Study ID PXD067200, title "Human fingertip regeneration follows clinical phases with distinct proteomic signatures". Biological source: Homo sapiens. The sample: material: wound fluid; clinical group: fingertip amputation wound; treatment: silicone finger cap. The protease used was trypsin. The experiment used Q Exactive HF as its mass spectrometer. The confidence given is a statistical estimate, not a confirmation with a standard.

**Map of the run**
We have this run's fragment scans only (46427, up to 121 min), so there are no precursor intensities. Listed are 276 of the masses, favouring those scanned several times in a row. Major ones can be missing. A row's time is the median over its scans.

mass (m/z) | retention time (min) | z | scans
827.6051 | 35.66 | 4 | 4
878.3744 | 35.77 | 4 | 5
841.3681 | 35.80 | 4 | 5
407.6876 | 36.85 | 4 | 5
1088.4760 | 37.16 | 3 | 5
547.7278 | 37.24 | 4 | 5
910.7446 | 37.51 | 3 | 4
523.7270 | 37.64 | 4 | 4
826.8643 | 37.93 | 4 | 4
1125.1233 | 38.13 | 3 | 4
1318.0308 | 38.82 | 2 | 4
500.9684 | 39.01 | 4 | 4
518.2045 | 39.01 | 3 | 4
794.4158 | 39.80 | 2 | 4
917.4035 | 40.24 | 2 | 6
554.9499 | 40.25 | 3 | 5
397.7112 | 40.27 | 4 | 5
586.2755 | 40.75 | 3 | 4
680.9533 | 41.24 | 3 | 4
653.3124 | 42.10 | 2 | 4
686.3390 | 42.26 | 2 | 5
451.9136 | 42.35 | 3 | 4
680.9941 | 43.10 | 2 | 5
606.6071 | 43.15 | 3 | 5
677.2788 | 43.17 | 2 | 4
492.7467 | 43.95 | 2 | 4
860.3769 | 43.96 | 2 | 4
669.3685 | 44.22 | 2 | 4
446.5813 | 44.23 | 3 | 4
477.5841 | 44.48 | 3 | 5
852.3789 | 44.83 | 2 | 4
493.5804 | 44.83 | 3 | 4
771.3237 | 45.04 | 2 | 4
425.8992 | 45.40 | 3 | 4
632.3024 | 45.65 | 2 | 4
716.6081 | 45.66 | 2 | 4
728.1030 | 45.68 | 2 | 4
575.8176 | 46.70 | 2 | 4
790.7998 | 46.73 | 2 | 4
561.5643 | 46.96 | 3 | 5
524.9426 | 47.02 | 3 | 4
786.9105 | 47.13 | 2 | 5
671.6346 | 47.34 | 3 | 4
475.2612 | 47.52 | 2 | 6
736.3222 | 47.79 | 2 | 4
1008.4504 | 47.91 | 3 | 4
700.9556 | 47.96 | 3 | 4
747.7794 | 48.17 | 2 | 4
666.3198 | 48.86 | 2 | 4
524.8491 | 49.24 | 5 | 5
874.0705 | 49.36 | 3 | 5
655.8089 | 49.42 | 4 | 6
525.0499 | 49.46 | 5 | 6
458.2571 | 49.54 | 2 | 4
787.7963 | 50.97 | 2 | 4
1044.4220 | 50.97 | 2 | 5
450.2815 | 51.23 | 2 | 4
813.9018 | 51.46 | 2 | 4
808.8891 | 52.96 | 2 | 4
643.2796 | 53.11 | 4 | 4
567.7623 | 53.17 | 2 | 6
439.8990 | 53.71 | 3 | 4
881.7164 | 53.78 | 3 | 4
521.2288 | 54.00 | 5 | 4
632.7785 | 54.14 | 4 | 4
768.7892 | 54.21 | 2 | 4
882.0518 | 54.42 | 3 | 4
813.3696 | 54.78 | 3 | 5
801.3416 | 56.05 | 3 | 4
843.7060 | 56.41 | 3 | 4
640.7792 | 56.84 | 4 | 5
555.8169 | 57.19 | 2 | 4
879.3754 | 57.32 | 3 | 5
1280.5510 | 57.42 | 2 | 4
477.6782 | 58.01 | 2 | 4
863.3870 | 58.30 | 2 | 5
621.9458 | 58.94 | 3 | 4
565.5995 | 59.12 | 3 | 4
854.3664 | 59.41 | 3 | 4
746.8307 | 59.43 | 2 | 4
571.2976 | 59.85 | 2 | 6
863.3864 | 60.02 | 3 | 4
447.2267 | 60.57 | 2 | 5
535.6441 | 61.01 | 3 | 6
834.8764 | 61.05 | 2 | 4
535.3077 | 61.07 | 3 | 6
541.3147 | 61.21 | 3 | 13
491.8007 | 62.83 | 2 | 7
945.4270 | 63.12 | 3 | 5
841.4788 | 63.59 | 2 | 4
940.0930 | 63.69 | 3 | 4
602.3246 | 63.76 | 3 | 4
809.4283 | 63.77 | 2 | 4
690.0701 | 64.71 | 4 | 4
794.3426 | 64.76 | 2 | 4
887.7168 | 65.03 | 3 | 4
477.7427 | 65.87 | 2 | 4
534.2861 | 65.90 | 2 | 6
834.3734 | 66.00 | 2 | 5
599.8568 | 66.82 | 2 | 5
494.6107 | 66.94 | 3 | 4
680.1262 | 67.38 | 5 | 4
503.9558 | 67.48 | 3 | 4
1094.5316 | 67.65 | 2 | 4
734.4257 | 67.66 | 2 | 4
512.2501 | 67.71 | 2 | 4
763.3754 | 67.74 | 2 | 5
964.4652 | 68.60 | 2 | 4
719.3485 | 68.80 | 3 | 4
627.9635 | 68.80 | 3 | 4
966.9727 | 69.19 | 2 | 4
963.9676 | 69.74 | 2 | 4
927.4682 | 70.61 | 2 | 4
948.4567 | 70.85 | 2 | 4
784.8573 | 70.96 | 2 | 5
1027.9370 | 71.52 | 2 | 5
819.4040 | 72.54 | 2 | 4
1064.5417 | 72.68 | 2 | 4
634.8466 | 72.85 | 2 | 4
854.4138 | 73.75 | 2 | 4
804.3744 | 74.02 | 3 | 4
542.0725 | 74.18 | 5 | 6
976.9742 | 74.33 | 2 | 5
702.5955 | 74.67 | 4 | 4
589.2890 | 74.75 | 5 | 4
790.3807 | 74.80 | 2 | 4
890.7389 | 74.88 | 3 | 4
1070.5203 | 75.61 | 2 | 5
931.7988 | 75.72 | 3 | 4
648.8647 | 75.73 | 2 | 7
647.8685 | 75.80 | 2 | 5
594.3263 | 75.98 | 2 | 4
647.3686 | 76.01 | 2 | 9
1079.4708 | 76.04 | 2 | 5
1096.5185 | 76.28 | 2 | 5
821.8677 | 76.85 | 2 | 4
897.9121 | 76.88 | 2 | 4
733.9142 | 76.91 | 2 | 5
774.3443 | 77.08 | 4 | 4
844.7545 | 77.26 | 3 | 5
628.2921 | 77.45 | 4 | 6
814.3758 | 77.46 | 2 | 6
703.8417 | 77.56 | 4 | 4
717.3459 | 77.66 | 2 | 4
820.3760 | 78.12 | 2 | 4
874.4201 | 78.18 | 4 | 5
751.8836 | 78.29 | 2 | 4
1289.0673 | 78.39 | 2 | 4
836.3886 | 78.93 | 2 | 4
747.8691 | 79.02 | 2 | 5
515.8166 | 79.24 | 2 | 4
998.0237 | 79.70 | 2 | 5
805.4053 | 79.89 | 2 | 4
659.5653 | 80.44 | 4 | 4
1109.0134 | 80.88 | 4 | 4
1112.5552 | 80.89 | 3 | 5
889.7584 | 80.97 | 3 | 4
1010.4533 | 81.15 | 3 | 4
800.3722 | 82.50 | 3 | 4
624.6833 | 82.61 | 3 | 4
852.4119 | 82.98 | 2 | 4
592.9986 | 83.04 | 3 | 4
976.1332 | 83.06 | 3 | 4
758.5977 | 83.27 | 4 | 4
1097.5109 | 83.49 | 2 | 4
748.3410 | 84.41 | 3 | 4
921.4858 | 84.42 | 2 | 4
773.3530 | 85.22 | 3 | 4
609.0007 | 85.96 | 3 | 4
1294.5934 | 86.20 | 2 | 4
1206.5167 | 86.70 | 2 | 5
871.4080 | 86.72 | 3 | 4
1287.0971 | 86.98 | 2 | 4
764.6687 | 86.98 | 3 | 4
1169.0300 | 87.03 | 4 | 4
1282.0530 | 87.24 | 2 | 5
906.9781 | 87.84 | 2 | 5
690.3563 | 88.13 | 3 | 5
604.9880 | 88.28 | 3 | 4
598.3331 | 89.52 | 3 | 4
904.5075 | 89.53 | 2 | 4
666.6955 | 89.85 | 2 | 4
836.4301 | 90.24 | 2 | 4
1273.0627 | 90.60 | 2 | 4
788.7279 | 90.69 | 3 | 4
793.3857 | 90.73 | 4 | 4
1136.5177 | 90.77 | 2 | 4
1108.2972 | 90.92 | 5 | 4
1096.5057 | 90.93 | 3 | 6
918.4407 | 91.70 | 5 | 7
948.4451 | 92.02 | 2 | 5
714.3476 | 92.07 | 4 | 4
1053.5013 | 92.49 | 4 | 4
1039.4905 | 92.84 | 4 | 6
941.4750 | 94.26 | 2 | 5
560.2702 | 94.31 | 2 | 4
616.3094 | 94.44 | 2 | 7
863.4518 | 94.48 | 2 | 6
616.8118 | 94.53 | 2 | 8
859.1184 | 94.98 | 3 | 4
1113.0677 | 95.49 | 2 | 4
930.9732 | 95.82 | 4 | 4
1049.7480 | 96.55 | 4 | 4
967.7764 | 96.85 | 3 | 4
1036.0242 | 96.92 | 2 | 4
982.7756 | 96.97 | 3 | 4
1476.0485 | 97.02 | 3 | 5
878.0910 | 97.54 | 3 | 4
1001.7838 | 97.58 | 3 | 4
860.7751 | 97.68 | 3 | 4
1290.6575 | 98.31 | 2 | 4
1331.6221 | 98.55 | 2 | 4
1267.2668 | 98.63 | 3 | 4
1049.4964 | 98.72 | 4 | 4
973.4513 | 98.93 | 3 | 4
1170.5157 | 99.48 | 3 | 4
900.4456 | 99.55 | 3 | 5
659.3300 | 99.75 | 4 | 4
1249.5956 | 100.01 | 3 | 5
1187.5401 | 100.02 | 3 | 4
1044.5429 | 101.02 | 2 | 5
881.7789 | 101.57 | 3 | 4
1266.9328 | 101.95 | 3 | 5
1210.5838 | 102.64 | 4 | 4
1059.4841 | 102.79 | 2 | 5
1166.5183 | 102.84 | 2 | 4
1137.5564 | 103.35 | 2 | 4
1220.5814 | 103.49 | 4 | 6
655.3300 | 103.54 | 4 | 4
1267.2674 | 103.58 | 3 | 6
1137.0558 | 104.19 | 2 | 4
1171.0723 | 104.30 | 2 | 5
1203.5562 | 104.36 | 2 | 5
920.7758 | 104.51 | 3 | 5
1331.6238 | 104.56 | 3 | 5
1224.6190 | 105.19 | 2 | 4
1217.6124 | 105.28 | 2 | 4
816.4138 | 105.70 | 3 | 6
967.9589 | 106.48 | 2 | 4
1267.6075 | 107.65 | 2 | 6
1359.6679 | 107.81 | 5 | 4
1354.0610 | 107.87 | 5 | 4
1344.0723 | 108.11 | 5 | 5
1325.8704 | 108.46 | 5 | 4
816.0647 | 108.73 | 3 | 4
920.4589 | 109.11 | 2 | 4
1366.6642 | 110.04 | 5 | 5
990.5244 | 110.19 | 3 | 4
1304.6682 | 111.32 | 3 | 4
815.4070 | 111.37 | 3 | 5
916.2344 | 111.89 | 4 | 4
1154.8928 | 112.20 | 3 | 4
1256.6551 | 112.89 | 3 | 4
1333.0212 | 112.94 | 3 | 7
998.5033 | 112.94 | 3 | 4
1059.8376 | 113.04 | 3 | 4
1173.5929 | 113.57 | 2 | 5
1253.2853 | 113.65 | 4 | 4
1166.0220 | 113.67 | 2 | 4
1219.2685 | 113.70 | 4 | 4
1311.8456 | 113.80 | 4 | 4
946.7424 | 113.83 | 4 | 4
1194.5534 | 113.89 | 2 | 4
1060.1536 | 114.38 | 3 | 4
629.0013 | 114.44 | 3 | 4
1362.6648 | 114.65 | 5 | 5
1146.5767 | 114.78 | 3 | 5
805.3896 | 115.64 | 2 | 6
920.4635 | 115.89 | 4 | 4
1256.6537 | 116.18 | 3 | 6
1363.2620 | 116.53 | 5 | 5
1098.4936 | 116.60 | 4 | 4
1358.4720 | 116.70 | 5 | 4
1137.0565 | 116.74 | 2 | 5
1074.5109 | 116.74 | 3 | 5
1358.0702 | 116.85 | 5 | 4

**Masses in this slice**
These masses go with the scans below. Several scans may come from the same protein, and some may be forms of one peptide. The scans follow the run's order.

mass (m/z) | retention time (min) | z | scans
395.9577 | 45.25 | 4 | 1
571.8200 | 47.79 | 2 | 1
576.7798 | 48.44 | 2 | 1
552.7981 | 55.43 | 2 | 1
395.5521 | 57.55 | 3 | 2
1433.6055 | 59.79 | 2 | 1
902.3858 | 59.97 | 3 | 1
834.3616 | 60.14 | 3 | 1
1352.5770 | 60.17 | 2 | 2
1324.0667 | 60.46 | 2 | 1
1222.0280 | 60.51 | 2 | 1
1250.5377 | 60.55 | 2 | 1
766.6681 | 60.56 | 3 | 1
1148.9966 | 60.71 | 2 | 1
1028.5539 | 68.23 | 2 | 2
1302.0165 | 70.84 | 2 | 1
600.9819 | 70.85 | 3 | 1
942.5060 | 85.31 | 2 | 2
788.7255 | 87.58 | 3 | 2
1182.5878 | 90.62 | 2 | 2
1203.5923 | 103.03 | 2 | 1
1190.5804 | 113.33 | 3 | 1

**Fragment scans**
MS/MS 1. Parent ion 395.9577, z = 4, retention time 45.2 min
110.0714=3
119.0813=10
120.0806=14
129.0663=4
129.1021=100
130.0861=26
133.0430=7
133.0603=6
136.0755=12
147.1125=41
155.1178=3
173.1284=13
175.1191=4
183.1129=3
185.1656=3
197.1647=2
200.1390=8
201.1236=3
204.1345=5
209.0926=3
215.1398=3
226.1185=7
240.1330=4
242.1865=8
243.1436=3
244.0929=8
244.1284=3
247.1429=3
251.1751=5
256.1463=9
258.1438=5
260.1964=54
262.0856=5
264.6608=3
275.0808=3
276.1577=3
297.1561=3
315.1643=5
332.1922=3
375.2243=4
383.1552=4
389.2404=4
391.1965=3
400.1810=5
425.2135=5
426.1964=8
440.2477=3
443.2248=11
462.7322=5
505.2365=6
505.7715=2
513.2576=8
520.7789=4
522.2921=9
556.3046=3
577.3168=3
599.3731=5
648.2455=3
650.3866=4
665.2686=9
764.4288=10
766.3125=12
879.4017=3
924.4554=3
Hits:
#1 AKDQLTC[Carbamidomethyl]NKFDLK	very strong, 99%
Source protein: Complement C3 (C3, P01024)
Interpreted peaks: y1 (147.1125); y2 (260.1964); y3 (375.2243); y4 (522.2921); y5 (650.3866); y6 (764.4288); y7 (924.4554); y7^2 (462.7322); y8^2 (513.2576); b2 (200.1390); b3 (315.1643); b4 (443.2248); b5 (556.3046); y1-18 (129.1021); y1-17 (130.0861); y2-18 (242.1865); b2-17 (183.1129); b3-18 (297.1561); b4-18 (425.2135); b4-17 (426.1964); int(LT) (215.1398); int(NK) (243.1436); int(DQ) (244.0929); int(KD) (244.1284); int(TC[Carbamidomethyl]) (262.0856); int(C[Carbamidomethyl]N) (275.0808); int(KFD) (391.1965); int(NKFD) (505.2365); imm(F) (120.0806); imm(C(cam)) (133.0430)

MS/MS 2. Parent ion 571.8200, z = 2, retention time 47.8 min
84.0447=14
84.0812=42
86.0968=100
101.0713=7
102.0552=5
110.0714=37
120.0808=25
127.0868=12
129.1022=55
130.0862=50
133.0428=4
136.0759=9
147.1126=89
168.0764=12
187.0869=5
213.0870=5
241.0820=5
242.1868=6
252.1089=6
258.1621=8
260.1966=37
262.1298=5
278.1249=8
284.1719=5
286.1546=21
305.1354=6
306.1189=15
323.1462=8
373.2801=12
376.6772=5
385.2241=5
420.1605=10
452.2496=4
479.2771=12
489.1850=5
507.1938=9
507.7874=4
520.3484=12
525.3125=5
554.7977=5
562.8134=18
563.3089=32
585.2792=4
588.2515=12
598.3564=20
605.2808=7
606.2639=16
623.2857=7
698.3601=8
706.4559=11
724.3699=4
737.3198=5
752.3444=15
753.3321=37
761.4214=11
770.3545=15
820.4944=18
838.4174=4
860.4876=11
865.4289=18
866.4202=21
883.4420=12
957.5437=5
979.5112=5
Hits:
#1 QGHNSVFLIK	very strong, 99%
Source protein: Hemopexin (HPX, P02790)
Interpreted peaks: y1 (147.1126); y2 (260.1966); y3 (373.2801); y4 (520.3484); y6 (706.4559); y7 (820.4944); y8 (957.5437); y8^2 (479.2771); y9^2 (507.7874); b3 (323.1462); b6 (623.2857); b7 (770.3545); b8 (883.4420); y1-18 (129.1022); y1-17 (130.0862); y2-18 (242.1868); b2-18 (168.0764); b3-18 (305.1354); b3-17 (306.1189); b4-17 (420.1605); b5-17 (507.1938); b6-18 (605.2808); b6-17 (606.2639); b7-18 (752.3444); b7-17 (753.3321); b7-18^2 (376.6772); b8-18 (865.4289); b8-17 (866.4202); b9-17 (979.5112); a1 (101.0713); precursor-18^2 (562.8134); precursor-17^2 (563.3089); int(HN) (252.1089); imm(Q-17) (84.0447); imm(K-17) (84.0812); imm(L/I) (86.0968); imm(H) (110.0714); imm(F) (120.0808)

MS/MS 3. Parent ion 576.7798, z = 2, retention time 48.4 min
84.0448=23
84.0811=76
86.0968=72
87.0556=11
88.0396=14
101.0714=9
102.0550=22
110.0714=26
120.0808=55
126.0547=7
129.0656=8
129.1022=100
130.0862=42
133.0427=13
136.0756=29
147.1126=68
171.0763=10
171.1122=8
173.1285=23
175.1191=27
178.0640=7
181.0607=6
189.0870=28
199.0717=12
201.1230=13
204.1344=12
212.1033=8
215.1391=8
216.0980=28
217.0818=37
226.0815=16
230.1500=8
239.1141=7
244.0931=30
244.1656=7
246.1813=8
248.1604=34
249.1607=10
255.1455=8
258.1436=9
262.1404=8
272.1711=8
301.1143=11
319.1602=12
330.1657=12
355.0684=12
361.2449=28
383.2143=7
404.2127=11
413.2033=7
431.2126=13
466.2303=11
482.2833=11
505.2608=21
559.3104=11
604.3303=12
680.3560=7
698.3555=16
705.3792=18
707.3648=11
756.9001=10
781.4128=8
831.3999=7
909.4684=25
Hits:
#1 NEGFTVTAEGK	very strong, 99%
Source protein: Complement C3 (C3, P01024)
Interpreted peaks: y1 (147.1126); y2 (204.1344); y4 (404.2127); y5 (505.2608); y6 (604.3303); y7 (705.3792); y9 (909.4684); b2 (244.0931); b3 (301.1143); y1-18 (129.1022); y1-17 (130.0862); b2-18 (226.0815); a1 (87.0556); a2 (216.0980); imm(E-18) (84.0448); imm(K-17) (84.0811); imm(E) (102.0550); imm(F) (120.0808)

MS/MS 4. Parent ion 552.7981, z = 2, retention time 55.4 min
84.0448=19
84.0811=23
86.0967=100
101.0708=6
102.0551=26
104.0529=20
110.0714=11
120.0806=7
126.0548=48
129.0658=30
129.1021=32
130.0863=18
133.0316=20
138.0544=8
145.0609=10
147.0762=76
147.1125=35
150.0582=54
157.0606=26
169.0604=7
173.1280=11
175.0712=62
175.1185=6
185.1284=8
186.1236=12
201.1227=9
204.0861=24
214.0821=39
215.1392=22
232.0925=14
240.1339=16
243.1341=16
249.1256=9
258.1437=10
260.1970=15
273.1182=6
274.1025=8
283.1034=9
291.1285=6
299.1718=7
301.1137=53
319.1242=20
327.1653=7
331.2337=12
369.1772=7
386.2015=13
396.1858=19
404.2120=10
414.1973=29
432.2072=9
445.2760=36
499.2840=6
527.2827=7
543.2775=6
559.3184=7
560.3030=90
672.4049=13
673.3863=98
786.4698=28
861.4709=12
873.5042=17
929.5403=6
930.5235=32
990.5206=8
Hits:
#1 EKSSLGNELK	very strong, 99%
Source protein: Coiled-coil domain-containing protein 110 (CCDC110, Q8TBZ0)
Interpreted peaks: y1 (147.1125); y2 (260.1970); y5 (560.3030); y6 (673.3863); b2 (258.1437); b4 (432.2072); y1-18 (129.1021); y1-17 (130.0863); y5-17 (543.2775); b2-18 (240.1339); b3-18 (327.1653); b4-18 (414.1973); b5-18 (527.2827); a1 (102.0551); a4 (404.2120); int(GNE-18) (283.1034); int(GNE) (301.1137); imm(E-18) (84.0448); imm(K-17) (84.0811); imm(L/I) (86.0967)

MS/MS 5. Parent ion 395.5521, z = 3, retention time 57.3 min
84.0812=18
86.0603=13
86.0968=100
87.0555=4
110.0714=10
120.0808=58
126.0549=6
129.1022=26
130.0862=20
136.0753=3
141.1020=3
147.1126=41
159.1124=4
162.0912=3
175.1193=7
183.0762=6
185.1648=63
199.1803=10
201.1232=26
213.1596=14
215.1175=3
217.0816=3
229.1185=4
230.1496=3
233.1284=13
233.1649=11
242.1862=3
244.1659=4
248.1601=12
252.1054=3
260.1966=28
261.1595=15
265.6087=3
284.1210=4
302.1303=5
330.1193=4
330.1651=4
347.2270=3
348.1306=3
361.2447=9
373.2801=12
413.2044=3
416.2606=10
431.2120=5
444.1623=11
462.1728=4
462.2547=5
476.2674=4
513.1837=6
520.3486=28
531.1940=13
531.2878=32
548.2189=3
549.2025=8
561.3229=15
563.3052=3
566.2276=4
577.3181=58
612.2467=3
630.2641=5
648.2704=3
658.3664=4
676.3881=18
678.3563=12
Against scan 2, the neutral mass is about 42.01 Da heavier. Shared peaks include that scan's y1, y2, y3 and y4.
Hits:
#1 [Acetyl]-QGHNSVFLIK	weak, 55%
Source protein: Hemopexin (HPX, P02790), if the peptide is right
Interpreted peaks: y1 (147.1126); y2 (260.1966); y3 (373.2801); y4 (520.3486); b5 (566.2276); y1-18 (129.1022); y1-17 (130.0862); y2-18 (242.1862); b3-17 (348.1306); b4-17 (462.1728); b5-18 (548.2189); b5-17 (549.2025); b6-17 (648.2704); imm(K-17) (84.0812); imm(L/I) (86.0968); imm(N) (87.0555); imm(H) (110.0714); imm(F) (120.0808)

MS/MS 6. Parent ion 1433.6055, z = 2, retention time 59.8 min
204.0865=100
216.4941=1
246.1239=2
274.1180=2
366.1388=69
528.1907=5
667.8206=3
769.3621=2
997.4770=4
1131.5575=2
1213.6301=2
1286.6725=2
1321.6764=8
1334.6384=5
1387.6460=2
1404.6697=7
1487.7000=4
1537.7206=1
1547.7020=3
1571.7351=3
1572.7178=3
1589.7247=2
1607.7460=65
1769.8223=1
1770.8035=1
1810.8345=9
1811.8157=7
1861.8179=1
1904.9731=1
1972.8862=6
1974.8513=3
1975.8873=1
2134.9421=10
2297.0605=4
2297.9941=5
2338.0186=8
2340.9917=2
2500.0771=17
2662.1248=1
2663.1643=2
Hits: no peptide assigned

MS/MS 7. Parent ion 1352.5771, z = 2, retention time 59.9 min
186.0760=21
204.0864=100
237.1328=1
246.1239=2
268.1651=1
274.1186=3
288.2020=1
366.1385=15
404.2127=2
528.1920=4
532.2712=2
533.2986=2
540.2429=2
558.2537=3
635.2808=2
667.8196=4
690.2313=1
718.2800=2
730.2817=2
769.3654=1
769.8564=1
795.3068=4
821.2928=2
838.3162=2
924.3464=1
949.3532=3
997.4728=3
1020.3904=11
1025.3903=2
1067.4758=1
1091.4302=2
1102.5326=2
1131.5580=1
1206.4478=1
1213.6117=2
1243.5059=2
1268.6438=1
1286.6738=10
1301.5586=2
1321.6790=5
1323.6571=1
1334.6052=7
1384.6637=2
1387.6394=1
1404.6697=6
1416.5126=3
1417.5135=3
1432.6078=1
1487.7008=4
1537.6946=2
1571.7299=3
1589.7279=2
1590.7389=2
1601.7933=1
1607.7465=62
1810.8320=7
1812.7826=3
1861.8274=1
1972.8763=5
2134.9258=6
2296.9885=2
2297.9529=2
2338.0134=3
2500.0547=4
Hits:
#1 SWPAVGN[Glycan:HexNAc4Hex3]C[Carbamidomethyl]SSALR as its M+1 isotope	strong, 90%
Source protein: Hemopexin (HPX, P02790)
Interpreted peaks: y2 (288.2020); y5 (533.2986); y11 (1131.5580); b2 (274.1186); a2 (246.1239); ox HexNAc-H2O (186.0760); ox HexNAc (204.0864); ox HexHexNAc (366.1385); ox Hex2HexNAc (528.1920); Y0 (1404.6697); Y1 (1607.7465); Y2 (1810.8320); Y3 (1972.8763); Y4 (2134.9258); Y5 (2296.9885); int(PAV) (268.1651)

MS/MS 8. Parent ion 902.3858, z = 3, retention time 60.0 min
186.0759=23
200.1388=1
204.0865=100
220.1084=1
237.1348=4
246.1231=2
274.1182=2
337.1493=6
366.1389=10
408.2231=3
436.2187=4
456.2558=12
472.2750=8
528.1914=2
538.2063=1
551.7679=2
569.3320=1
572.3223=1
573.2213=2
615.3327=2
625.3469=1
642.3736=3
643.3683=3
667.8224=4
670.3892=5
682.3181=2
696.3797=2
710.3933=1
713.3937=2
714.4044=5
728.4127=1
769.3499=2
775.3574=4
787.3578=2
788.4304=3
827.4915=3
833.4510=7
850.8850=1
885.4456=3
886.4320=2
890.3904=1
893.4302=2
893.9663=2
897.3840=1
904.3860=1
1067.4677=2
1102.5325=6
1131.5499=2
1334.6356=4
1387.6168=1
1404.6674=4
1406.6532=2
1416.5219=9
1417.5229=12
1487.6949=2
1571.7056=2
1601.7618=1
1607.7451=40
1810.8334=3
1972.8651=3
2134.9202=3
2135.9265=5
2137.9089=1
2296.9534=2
Hits: not identified

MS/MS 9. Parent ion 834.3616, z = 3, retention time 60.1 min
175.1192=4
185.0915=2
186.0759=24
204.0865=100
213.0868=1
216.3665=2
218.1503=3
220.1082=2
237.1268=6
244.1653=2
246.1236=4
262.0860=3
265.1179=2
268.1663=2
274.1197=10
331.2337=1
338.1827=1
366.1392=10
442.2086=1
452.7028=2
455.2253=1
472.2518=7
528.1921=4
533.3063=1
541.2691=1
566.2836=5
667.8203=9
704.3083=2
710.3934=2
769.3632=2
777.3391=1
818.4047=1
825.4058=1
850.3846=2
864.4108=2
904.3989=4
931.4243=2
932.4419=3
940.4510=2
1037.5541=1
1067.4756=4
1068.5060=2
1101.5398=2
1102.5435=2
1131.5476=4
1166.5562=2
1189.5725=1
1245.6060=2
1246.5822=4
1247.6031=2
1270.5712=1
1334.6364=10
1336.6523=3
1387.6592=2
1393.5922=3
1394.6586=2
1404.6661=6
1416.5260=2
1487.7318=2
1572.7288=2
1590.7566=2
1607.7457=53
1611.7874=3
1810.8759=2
Hits:
#1 SWPAVGN[Glycan:HexNAc3Hex3]C[Carbamidomethyl]SSALR as its M+1 isotope	strong, 90%
Source protein: Hemopexin (HPX, P02790)
Interpreted peaks: y1 (175.1192); y5 (533.3063); y8 (864.4108); y11 (1131.5476); y11^2 (566.2836); b2 (274.1197); b4 (442.2086); a2 (246.1236); ox HexNAc-H2O (186.0759); ox HexNAc (204.0865); ox HexHexNAc (366.1392); ox Hex2HexNAc (528.1921); Y0 (1404.6661); Y1 (1607.7457); int(PAV) (268.1663)

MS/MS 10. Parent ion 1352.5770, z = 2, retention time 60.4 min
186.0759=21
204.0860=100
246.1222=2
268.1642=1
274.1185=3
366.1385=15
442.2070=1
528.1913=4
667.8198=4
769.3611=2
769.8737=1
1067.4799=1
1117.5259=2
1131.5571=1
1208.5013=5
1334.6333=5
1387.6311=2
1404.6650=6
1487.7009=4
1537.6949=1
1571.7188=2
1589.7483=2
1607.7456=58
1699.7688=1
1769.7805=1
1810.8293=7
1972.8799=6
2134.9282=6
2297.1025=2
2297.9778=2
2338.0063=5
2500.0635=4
Hits: unassigned

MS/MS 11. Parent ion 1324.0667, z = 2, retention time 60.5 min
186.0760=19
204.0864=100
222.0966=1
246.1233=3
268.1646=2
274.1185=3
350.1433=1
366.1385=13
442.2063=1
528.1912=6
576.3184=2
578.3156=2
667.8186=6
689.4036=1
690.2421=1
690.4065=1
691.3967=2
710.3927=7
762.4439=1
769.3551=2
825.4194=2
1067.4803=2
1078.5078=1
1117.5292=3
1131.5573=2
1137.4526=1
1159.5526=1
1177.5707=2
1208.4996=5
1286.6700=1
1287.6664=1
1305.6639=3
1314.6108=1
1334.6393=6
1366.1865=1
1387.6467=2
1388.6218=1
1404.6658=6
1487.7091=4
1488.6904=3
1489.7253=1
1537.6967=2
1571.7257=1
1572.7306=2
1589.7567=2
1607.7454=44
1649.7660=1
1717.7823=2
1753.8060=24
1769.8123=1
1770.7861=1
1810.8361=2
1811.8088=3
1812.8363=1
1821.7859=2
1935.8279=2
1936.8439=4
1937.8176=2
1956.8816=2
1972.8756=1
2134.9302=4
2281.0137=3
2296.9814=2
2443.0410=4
Hits: no confident match

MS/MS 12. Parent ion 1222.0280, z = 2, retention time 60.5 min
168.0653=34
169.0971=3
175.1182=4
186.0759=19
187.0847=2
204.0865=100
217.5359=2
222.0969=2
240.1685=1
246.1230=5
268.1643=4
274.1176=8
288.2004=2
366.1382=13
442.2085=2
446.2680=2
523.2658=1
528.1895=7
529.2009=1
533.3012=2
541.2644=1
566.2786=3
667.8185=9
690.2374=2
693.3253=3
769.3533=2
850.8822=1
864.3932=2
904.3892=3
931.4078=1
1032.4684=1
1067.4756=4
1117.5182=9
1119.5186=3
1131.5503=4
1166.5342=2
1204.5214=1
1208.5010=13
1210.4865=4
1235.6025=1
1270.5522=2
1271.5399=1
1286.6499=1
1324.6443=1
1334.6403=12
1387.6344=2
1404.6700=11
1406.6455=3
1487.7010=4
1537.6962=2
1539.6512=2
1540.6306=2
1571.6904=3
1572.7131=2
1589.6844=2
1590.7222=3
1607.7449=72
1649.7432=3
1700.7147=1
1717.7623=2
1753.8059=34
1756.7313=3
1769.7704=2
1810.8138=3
Hits:
#1 SWPAVGN[Glycan:HexNAc2Hex3Fuc1]C[Carbamidomethyl]SSALR	strong, 90%
Source protein: Hemopexin (HPX, P02790)
Interpreted peaks: y1 (175.1182); y2 (288.2004); y4 (446.2680); y5 (533.3012); y6 (693.3253); y8 (864.3932); y11 (1131.5503); y11^2 (566.2786); b2 (274.1176); b4 (442.2085); b5-18 (523.2658); a2 (246.1230); ox HexNAc-2H2O (168.0653); ox HexNAc-H2O (186.0759); ox HexNAc (204.0865); ox HexHexNAc (366.1382); ox Hex2HexNAc (528.1895); Y0 (1404.6700); Y1 (1607.7449); Y1+Fuc (1753.8059); Y2 (1810.8138); int(PA) (169.0971); int(PAV) (268.1643)

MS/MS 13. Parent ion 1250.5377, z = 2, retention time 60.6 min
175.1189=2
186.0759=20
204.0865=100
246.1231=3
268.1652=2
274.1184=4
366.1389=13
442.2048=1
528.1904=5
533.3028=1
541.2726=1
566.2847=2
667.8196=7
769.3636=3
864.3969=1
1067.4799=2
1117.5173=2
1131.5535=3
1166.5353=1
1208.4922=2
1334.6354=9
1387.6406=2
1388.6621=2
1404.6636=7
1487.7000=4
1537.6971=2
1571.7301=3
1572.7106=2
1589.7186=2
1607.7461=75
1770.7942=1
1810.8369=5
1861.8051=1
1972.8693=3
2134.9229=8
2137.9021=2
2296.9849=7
Hits:
#1 SWPAVGN[Glycan:HexNAc3Hex3]C[Carbamidomethyl]SSALR	strong, 90%
Source protein: Hemopexin (HPX, P02790)
Interpreted peaks: y1 (175.1189); y5 (533.3028); y8 (864.3969); y11 (1131.5535); y11^2 (566.2847); b2 (274.1184); b4 (442.2048); b5 (541.2726); a2 (246.1231); ox HexNAc-H2O (186.0759); ox HexNAc (204.0865); ox HexHexNAc (366.1389); ox Hex2HexNAc (528.1904); Y0 (1404.6636); Y1 (1607.7461); Y2 (1810.8369); Y3 (1972.8693); Y4 (2134.9229); Y5 (2296.9849); int(PAV) (268.1652)

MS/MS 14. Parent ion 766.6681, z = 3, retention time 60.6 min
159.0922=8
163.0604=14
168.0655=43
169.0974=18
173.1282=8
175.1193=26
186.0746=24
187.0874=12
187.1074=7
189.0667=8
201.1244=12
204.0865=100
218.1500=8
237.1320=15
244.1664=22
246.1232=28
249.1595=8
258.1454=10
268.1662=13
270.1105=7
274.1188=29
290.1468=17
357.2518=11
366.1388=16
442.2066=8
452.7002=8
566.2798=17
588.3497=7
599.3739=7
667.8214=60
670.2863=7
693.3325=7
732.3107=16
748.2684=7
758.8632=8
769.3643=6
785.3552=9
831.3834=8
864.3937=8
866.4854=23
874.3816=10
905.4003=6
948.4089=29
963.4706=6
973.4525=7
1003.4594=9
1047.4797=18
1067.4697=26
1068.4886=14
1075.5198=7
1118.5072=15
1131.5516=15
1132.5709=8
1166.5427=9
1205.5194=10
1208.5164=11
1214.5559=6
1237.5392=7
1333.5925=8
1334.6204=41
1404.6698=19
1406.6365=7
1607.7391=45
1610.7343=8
Hits:
#1 SWPAVGN[Glycan:HexNAc2Hex3]C[Carbamidomethyl]SSALR as its M+1 isotope	strong, 90%
Source protein: Hemopexin (HPX, P02790)
Interpreted peaks: y1 (175.1193); y6 (693.3325); y8 (864.3937); y9 (963.4706); y11 (1131.5516); y11^2 (566.2798); b2 (274.1188); b4 (442.2066); y5-18^2 (258.1454); a2 (246.1232); ox HexNAc-2H2O (168.0655); ox HexNAc-H2O (186.0746); ox HexNAc (204.0865); ox HexHexNAc (366.1388); Y0 (1404.6698); Y1 (1607.7391); int(PA) (169.0974); int(PAV) (268.1662); imm(W) (159.0922)

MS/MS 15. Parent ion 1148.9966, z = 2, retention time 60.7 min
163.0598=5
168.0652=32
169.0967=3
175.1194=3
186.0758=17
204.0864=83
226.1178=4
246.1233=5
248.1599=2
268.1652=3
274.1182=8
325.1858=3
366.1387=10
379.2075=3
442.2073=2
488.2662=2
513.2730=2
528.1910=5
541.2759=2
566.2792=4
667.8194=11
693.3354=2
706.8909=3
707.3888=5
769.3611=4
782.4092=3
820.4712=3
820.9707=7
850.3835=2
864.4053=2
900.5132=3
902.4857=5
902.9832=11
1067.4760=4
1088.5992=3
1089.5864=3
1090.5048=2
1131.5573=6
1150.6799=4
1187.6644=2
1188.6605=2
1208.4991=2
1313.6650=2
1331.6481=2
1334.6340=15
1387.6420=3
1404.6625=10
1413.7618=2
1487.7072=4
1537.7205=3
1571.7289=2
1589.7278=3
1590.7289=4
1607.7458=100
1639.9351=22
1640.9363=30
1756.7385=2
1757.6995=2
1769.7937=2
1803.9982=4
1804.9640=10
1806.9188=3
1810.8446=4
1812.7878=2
Hits:
#1 SWPAVGN[Glycan:HexNAc2Hex3]C[Carbamidomethyl]SSALR	strong, 90%
Source protein: Hemopexin (HPX, P02790)
Interpreted peaks: y1 (175.1194); y6 (693.3354); y8 (864.4053); y11 (1131.5573); y11^2 (566.2792); b2 (274.1182); b4 (442.2073); b5 (541.2759); a2 (246.1233); ox HexNAc-2H2O (168.0652); ox HexNAc-H2O (186.0758); ox HexNAc (204.0864); ox HexHexNAc (366.1387); ox Hex2HexNAc (528.1910); Y0 (1404.6625); Y1 (1607.7458); Y2 (1810.8446); int(PA) (169.0967); int(PAV) (268.1652); int(PAVG) (325.1858)

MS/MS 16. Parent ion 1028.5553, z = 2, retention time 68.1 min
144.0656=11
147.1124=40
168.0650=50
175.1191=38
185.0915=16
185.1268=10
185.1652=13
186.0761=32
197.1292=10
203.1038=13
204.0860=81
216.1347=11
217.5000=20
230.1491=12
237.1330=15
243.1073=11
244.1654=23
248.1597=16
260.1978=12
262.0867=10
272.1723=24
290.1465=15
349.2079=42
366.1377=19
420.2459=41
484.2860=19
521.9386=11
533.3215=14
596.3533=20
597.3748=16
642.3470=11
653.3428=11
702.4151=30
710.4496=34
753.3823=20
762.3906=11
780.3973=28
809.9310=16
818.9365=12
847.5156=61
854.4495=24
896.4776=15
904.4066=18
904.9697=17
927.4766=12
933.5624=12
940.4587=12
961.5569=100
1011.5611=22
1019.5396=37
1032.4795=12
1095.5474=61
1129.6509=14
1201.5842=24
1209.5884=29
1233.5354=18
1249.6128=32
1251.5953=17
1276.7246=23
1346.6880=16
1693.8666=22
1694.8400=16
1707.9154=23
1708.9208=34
Hits:
#1 VRVELLHNPAFC[Carbamidomethyl]SLATTK	very strong, 99%
Source protein: Complement C3 (C3, P01024)
Interpreted peaks: y1 (147.1124); y2 (248.1597); y3 (349.2079); y4 (420.2459); y5 (533.3215); y7 (780.3973); y8 (927.4766); y10 (1095.5474); y11 (1209.5884); b4 (484.2860); b5 (597.3748); b6 (710.4496); b7 (847.5156); b8 (961.5569); b10 (1129.6509); b11 (1276.7246); b13^2 (762.3906); b14^2 (818.9365); b15 (1707.9154); b15^2 (854.4495); b16^2 (904.9697); y2-18 (230.1491); b13-18^2 (753.3823); b14-18^2 (809.9310); b16-17^2 (896.4776); a8 (933.5624); precursor-18^2 (1019.5396); int(TT-18) (185.0915); int(LA) (185.1268); int(TT) (203.1038); b15 isotope (1708.9208)

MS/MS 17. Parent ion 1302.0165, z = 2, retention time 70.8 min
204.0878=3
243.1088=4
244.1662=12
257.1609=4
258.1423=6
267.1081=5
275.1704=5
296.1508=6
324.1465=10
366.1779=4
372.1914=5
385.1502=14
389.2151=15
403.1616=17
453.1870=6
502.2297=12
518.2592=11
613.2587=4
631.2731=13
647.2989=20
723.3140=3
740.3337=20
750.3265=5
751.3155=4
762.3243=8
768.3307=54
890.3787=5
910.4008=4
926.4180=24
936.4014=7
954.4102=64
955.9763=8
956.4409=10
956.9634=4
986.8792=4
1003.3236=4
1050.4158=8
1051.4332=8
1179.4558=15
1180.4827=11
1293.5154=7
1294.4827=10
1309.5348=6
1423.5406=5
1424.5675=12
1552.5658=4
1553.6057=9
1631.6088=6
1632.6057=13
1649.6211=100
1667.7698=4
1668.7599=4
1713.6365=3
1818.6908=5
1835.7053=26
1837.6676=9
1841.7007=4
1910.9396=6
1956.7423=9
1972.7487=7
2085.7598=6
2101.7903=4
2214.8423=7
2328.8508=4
Hits:
#1 DTWVEHWPEEDEC[Carbamidomethyl]QDEENQK	very strong, 99%
Source protein: Complement C3 (C3, P01024)
Interpreted peaks: y2 (275.1704); y3 (389.2151); y4 (518.2592); y5 (647.2989); y6 (762.3243); y7 (890.3787); y8 (1050.4158); y9 (1179.4558); y10 (1294.4827); y11 (1423.5406); y12 (1552.5658); y13 (1649.6211); y14 (1835.7053); y15 (1972.7487); y15^2 (986.8792); y16 (2101.7903); b3 (403.1616); b4 (502.2297); b5 (631.2731); b6 (768.3307); b7 (954.4102); b9 (1180.4827); b10 (1309.5348); b11 (1424.5675); b12 (1553.6057); b13 (1713.6365); b14 (1841.7007); b15 (1956.7423); b16 (2085.7598); b17 (2214.8423); b18 (2328.8508); y2-18 (257.1609); y2-17 (258.1423); y3-17 (372.1914); y13-18 (1631.6088); y13-17 (1632.6057); y14-17 (1818.6908); b3-18 (385.1502); b5-18 (613.2587); b6-18 (750.3265); b7-18 (936.4014); a6 (740.3337); a7 (926.4180); precursor-17^2 (1293.5154); int(NQ) (243.1088); int(EH) (267.1081); int(HW-28) (296.1508); int(HW) (324.1465); int(VEH) (366.1779); int(EHW) (453.1870)

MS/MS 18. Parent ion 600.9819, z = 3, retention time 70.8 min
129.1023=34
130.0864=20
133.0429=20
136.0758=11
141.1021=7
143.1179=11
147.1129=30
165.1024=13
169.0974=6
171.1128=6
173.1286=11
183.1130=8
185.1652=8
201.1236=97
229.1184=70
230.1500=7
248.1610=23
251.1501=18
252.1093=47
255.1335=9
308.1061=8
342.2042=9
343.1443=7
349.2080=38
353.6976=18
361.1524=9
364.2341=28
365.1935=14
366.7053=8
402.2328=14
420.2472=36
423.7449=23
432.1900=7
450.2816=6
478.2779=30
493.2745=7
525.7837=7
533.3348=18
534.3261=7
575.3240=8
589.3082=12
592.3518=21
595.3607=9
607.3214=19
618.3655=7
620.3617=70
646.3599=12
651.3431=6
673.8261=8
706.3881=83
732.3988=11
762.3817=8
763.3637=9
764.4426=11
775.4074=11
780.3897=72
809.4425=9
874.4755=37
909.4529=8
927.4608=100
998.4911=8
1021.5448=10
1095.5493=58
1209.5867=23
Against scan 16, the neutral mass is about 255.17 Da lighter. Shared peaks include scan 16's y2, y3, y4, y5, y7, y8, y10 and y11. Moved by the same mass: that scan's b4 to 229.1184 (b2 here), b5 to 342.2042 (b3 here), b7 to 592.3518 (b5 here), b8 to 706.3881 (b6 here), b10 to 874.4755 (b8 here).
Hits:
#1 VELLHNPAFC[Carbamidomethyl]SLATTK	very strong, 99%
Source protein: Complement C3 (C3, P01024)
Interpreted peaks: y1 (147.1129); y2 (248.1610); y3 (349.2080); y4 (420.2472); y5 (533.3348); y6 (620.3617); y7 (780.3897); y8 (927.4608); y9 (998.4911); y10 (1095.5493); y11 (1209.5867); y12^2 (673.8261); b2 (229.1184); b3 (342.2042); b5 (592.3518); b6 (706.3881); b6^2 (353.6976); b8 (874.4755); b9 (1021.5448); y1-18 (129.1023); y1-17 (130.0864); y2-18 (230.1500); y4-18 (402.2328); y7-18 (762.3817); y7-17 (763.3637); y8-18 (909.4529); a2 (201.1236); int(PA-28) (141.1021); int(PA) (169.0974); int(LH) (251.1501); int(HN) (252.1093); int(FC[Carbamidomethyl]) (308.1061); int(C[Carbamidomethyl]SL-18) (343.1443); int(C[Carbamidomethyl]SL) (361.1524); int(LLH) (364.2341); int(LHN) (365.1935); int(C[Carbamidomethyl]SLA) (432.1900); int(LLHN) (478.2779); int(ELLH) (493.2745); imm(C(cam)) (133.0429)

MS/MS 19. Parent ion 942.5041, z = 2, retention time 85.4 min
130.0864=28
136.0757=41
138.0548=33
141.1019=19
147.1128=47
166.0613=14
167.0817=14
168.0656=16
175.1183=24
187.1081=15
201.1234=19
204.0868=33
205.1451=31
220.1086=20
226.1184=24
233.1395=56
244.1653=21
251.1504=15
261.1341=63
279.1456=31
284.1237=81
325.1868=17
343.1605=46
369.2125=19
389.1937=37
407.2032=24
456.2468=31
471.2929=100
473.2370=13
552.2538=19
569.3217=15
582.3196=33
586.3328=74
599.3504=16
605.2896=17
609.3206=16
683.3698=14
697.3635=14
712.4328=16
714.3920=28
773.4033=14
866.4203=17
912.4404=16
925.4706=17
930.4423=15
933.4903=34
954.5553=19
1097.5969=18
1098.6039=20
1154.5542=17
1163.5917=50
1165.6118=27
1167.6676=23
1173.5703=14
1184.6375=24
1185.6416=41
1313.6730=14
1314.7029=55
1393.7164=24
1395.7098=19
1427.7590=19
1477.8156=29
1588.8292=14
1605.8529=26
Hits:
#1 [Acetyl]-VHQYFNVELIQPGAVK	moderate, 65%
Source protein: Complement C3 (C3, P01024), if the peptide is right
Interpreted peaks: y1 (147.1128); y5 (471.2929); y6 (599.3504); y7 (712.4328); y9 (954.5553); y11 (1167.6676); y13 (1477.8156); y14 (1605.8529); b2 (279.1456); b3 (407.2032); b7 (930.4423); y1-17 (130.0864); y6-17 (582.3196); y14-17 (1588.8292); b2-18 (261.1341); b3-18 (389.1937); b4-18 (552.2538); b7-18 (912.4404); b9-18 (1154.5542); b11-18 (1395.7098); a2 (251.1504); precursor-18^2 (933.4903); int(PGA) (226.1184); int(PGAV) (325.1868); int(NVE) (343.1605); int(NVEL) (456.2468); imm(Y) (136.0757)

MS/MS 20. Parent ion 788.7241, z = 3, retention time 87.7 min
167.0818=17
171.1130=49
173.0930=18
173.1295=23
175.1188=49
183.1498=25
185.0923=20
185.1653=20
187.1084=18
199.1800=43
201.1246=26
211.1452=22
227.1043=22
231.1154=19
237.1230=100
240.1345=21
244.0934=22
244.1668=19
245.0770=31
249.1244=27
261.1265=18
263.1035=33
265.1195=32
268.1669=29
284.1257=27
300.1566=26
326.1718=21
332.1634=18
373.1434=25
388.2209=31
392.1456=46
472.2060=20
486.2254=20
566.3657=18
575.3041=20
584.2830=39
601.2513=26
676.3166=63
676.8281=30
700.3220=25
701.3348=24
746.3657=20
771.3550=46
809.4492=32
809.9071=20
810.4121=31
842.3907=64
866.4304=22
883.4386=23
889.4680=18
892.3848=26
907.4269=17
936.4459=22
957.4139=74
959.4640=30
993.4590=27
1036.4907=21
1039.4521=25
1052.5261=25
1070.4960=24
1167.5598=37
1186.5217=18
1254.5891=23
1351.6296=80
Hits:
#1 LLQDEFPGIPSPLDAAVEC[Carbamidomethyl]HR	very strong, 99%
Source protein: Hemopexin (HPX, P02790)
Interpreted peaks: y1 (175.1188); y3 (472.2060); y4 (601.2513); y5 (700.3220); y6 (771.3550); y7 (842.3907); y8 (957.4139); y9 (1070.4960); y10 (1167.5598); y10^2 (584.2830); y11 (1254.5891); y12 (1351.6296); y12^2 (676.3166); y15^2 (809.9071); y16^2 (883.4386); b6 (746.3657); a2 (199.1800); int(PGI) (268.1669); int(LDA) (300.1566); int(PLD) (326.1718); int(DEF) (392.1456); y15^2 isotope (810.4121)

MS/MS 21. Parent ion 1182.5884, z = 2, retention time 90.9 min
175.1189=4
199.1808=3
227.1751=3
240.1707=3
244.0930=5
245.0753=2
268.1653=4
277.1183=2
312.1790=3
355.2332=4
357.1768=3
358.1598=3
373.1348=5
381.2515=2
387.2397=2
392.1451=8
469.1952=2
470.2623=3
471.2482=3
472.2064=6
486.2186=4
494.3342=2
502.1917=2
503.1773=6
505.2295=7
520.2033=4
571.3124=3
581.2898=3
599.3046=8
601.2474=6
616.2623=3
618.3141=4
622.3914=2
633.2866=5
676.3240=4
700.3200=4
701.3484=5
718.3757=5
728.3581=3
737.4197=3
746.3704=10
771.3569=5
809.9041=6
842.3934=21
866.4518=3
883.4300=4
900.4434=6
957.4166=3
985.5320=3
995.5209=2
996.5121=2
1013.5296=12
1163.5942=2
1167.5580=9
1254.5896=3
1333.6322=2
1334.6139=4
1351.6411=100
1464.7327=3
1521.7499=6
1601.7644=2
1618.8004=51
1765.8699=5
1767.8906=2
The same neutral mass as scan 20, at another charge, but 3 min later. Recurring here: scan 20's y7, y8, y10, y11, y12, y12^2, y15^2 and y16^2.
Hits:
#1 LLQDEFPGIPSPLDAAVEC[Carbamidomethyl]HR	very strong, 99%
Source protein: Hemopexin (HPX, P02790)
Interpreted peaks: y1 (175.1189); y2 (312.1790); y3 (472.2064); y4 (601.2474); y5 (700.3200); y6 (771.3569); y7 (842.3934); y8 (957.4166); y10 (1167.5580); y11 (1254.5896); y12 (1351.6411); y12^2 (676.3240); y13 (1464.7327); y14 (1521.7499); y15 (1618.8004); y15^2 (809.9041); y16 (1765.8699); y16^2 (883.4300); b2 (227.1751); b3 (355.2332); b4 (470.2623); b5 (599.3046); b6 (746.3704); b8 (900.4434); b9 (1013.5296); y12-18 (1333.6322); y12-17 (1334.6139); y15-17 (1601.7644); b5-18 (581.2898); b6-18 (728.3581); b9-18 (995.5209); b9-17 (996.5121); a2 (199.1808); a5 (571.3124); a6 (718.3757); a9 (985.5320); int(QD) (244.0930); int(DE) (245.0753); int(PGI) (268.1653); int(EF) (277.1183); int(LQD) (357.1768); int(QDE) (373.1348); int(DEF) (392.1451); int(LQDE) (486.2186); int(QDEF) (520.2033)

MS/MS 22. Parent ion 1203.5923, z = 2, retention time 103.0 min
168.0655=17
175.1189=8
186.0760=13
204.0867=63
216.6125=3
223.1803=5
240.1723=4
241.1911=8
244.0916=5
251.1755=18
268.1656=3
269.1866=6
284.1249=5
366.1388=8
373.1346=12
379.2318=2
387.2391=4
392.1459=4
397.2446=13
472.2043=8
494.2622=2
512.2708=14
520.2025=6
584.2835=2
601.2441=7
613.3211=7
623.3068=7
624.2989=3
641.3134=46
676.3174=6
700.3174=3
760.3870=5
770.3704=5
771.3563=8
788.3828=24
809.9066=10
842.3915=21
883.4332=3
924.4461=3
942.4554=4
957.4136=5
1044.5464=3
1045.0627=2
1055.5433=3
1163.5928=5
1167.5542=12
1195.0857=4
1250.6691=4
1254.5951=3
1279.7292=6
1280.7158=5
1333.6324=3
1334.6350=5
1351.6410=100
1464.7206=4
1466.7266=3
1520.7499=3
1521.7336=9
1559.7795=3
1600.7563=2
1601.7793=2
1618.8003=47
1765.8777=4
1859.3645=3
Against scan 21, this peptide measures about 42.01 Da heavier. Recurring here: scan 21's y12, y12^2, y13, y14, y15, y15^2, y16 and y16^2. Moved by the same mass: that scan's b2 to 269.1866, b3 to 397.2446, b4 to 512.2708, b5 to 641.3134, b6 to 788.3828.
Hits:
#1 [Acetyl]-LLQDEFPGIPSPLDAAVEC[Carbamidomethyl]HR	strong, 85%
Source protein: Hemopexin (HPX, P02790)
Interpreted peaks: y1 (175.1189); y3 (472.2043); y4 (601.2441); y5 (700.3174); y6 (771.3563); y7 (842.3915); y8 (957.4136); y10 (1167.5542); y10^2 (584.2835); y11 (1254.5951); y12 (1351.6410); y12^2 (676.3174); y13 (1464.7206); y14 (1521.7336); y15 (1618.8003); y15^2 (809.9066); y16 (1765.8777); y16^2 (883.4332); b2 (269.1866); b3 (397.2446); b4 (512.2708); b5 (641.3134); b6 (788.3828); b8 (942.4554); b9 (1055.5433); y12-18 (1333.6324); y12-17 (1334.6350); y15-17 (1601.7793); b2-18 (251.1755); b3-18 (379.2318); b4-18 (494.2622); b5-18 (623.3068); b5-17 (624.2989); b6-18 (770.3704); b8-18 (924.4461); a2 (241.1911); a5 (613.3211); a6 (760.3870); precursor-17^2 (1195.0857); int(QD) (244.0916); int(PGI) (268.1656); int(QDE) (373.1346); int(DEF) (392.1459); int(QDEF) (520.2025)

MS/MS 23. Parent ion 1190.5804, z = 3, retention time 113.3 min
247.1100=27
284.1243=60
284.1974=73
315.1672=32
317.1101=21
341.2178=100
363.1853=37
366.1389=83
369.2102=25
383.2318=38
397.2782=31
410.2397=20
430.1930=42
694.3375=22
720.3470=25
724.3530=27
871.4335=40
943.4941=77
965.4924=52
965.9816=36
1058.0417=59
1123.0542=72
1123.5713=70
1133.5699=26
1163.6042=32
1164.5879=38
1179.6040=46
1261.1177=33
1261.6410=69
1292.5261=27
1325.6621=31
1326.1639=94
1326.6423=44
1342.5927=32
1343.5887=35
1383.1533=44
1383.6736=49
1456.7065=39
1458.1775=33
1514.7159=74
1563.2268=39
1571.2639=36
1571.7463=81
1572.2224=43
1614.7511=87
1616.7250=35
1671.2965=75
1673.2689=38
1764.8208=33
Hits:
#1 VQLSNDFDEYIMAIEQTIK[Trimethyl]SGSDEVQVGQQR	very weak, 35%
Source protein: Complement C3 (C3, P01024), if the peptide is right
Interpreted peaks: y8 (943.4941); y17^2 (965.9816); y19^2 (1058.0417); y20^2 (1123.5713); y22^2 (1261.6410); y23^2 (1326.1639); y24^2 (1383.6736); y26^2 (1514.7159); y27^2 (1571.7463); b3 (341.2178); y27-17^2 (1563.2268); b4-18 (410.2397); int(LSN) (315.1672); int(SND) (317.1101); int(LSND) (430.1930)

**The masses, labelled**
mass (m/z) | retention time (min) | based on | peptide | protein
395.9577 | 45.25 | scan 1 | AKDQLTC[Carbamidomethyl]NKFDLK | C3
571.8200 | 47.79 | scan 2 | QGHNSVFLIK | HPX
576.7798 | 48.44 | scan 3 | NEGFTVTAEGK | C3
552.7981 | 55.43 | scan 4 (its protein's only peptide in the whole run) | EKSSLGNELK | CCDC110 (rests on one peptide)
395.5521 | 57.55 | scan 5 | [Acetyl]-QGHNSVFLIK (uncertain) | HPX, if the peptide is right
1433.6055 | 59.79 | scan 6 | unknown | -
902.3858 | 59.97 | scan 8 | unknown | -
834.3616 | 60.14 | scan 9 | SWPAVGN[Glycan:HexNAc3Hex3]C[Carbamidomethyl]SSALR as its M+1 isotope | HPX
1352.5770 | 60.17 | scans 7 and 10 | SWPAVGN[Glycan:HexNAc4Hex3]C[Carbamidomethyl]SSALR as its M+1 isotope | HPX
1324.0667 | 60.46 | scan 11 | unknown | -
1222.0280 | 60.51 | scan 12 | SWPAVGN[Glycan:HexNAc2Hex3Fuc1]C[Carbamidomethyl]SSALR | HPX
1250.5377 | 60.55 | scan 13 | SWPAVGN[Glycan:HexNAc3Hex3]C[Carbamidomethyl]SSALR | HPX
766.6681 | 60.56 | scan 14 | SWPAVGN[Glycan:HexNAc2Hex3]C[Carbamidomethyl]SSALR as its M+1 isotope | HPX
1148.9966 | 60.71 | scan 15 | SWPAVGN[Glycan:HexNAc2Hex3]C[Carbamidomethyl]SSALR | HPX
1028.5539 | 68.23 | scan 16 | VRVELLHNPAFC[Carbamidomethyl]SLATTK | C3
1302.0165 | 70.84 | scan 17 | DTWVEHWPEEDEC[Carbamidomethyl]QDEENQK | C3
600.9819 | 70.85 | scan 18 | VELLHNPAFC[Carbamidomethyl]SLATTK | C3
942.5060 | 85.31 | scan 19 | [Acetyl]-VHQYFNVELIQPGAVK (uncertain) | C3, if the peptide is right
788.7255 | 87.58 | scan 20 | LLQDEFPGIPSPLDAAVEC[Carbamidomethyl]HR | HPX
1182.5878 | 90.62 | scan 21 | LLQDEFPGIPSPLDAAVEC[Carbamidomethyl]HR | HPX
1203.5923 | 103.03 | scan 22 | [Acetyl]-LLQDEFPGIPSPLDAAVEC[Carbamidomethyl]HR | HPX
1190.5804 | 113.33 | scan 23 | VQLSNDFDEYIMAIEQTIK[Trimethyl]SGSDEVQVGQQR (only a guess) | C3, if the peptide is right

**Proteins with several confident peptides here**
- Scans 1, 3, 16, 17 and 18: 5 peptides of Complement C3 (C3, P01024). These scans cover residues 862-879, 1327-1337, 1352-1364 and 1625-1644 of its 1663 residues. Scans 19 and 23 may belong here too.
- Scans 2, 7, 9, 12, 13, 14, 15, 20, 21 and 22: 3 peptides of Hemopexin (HPX, P02790). These scans cover residues 103-112, 131-151 and 181-193 of its 462 residues. Scan 5 may belong here too.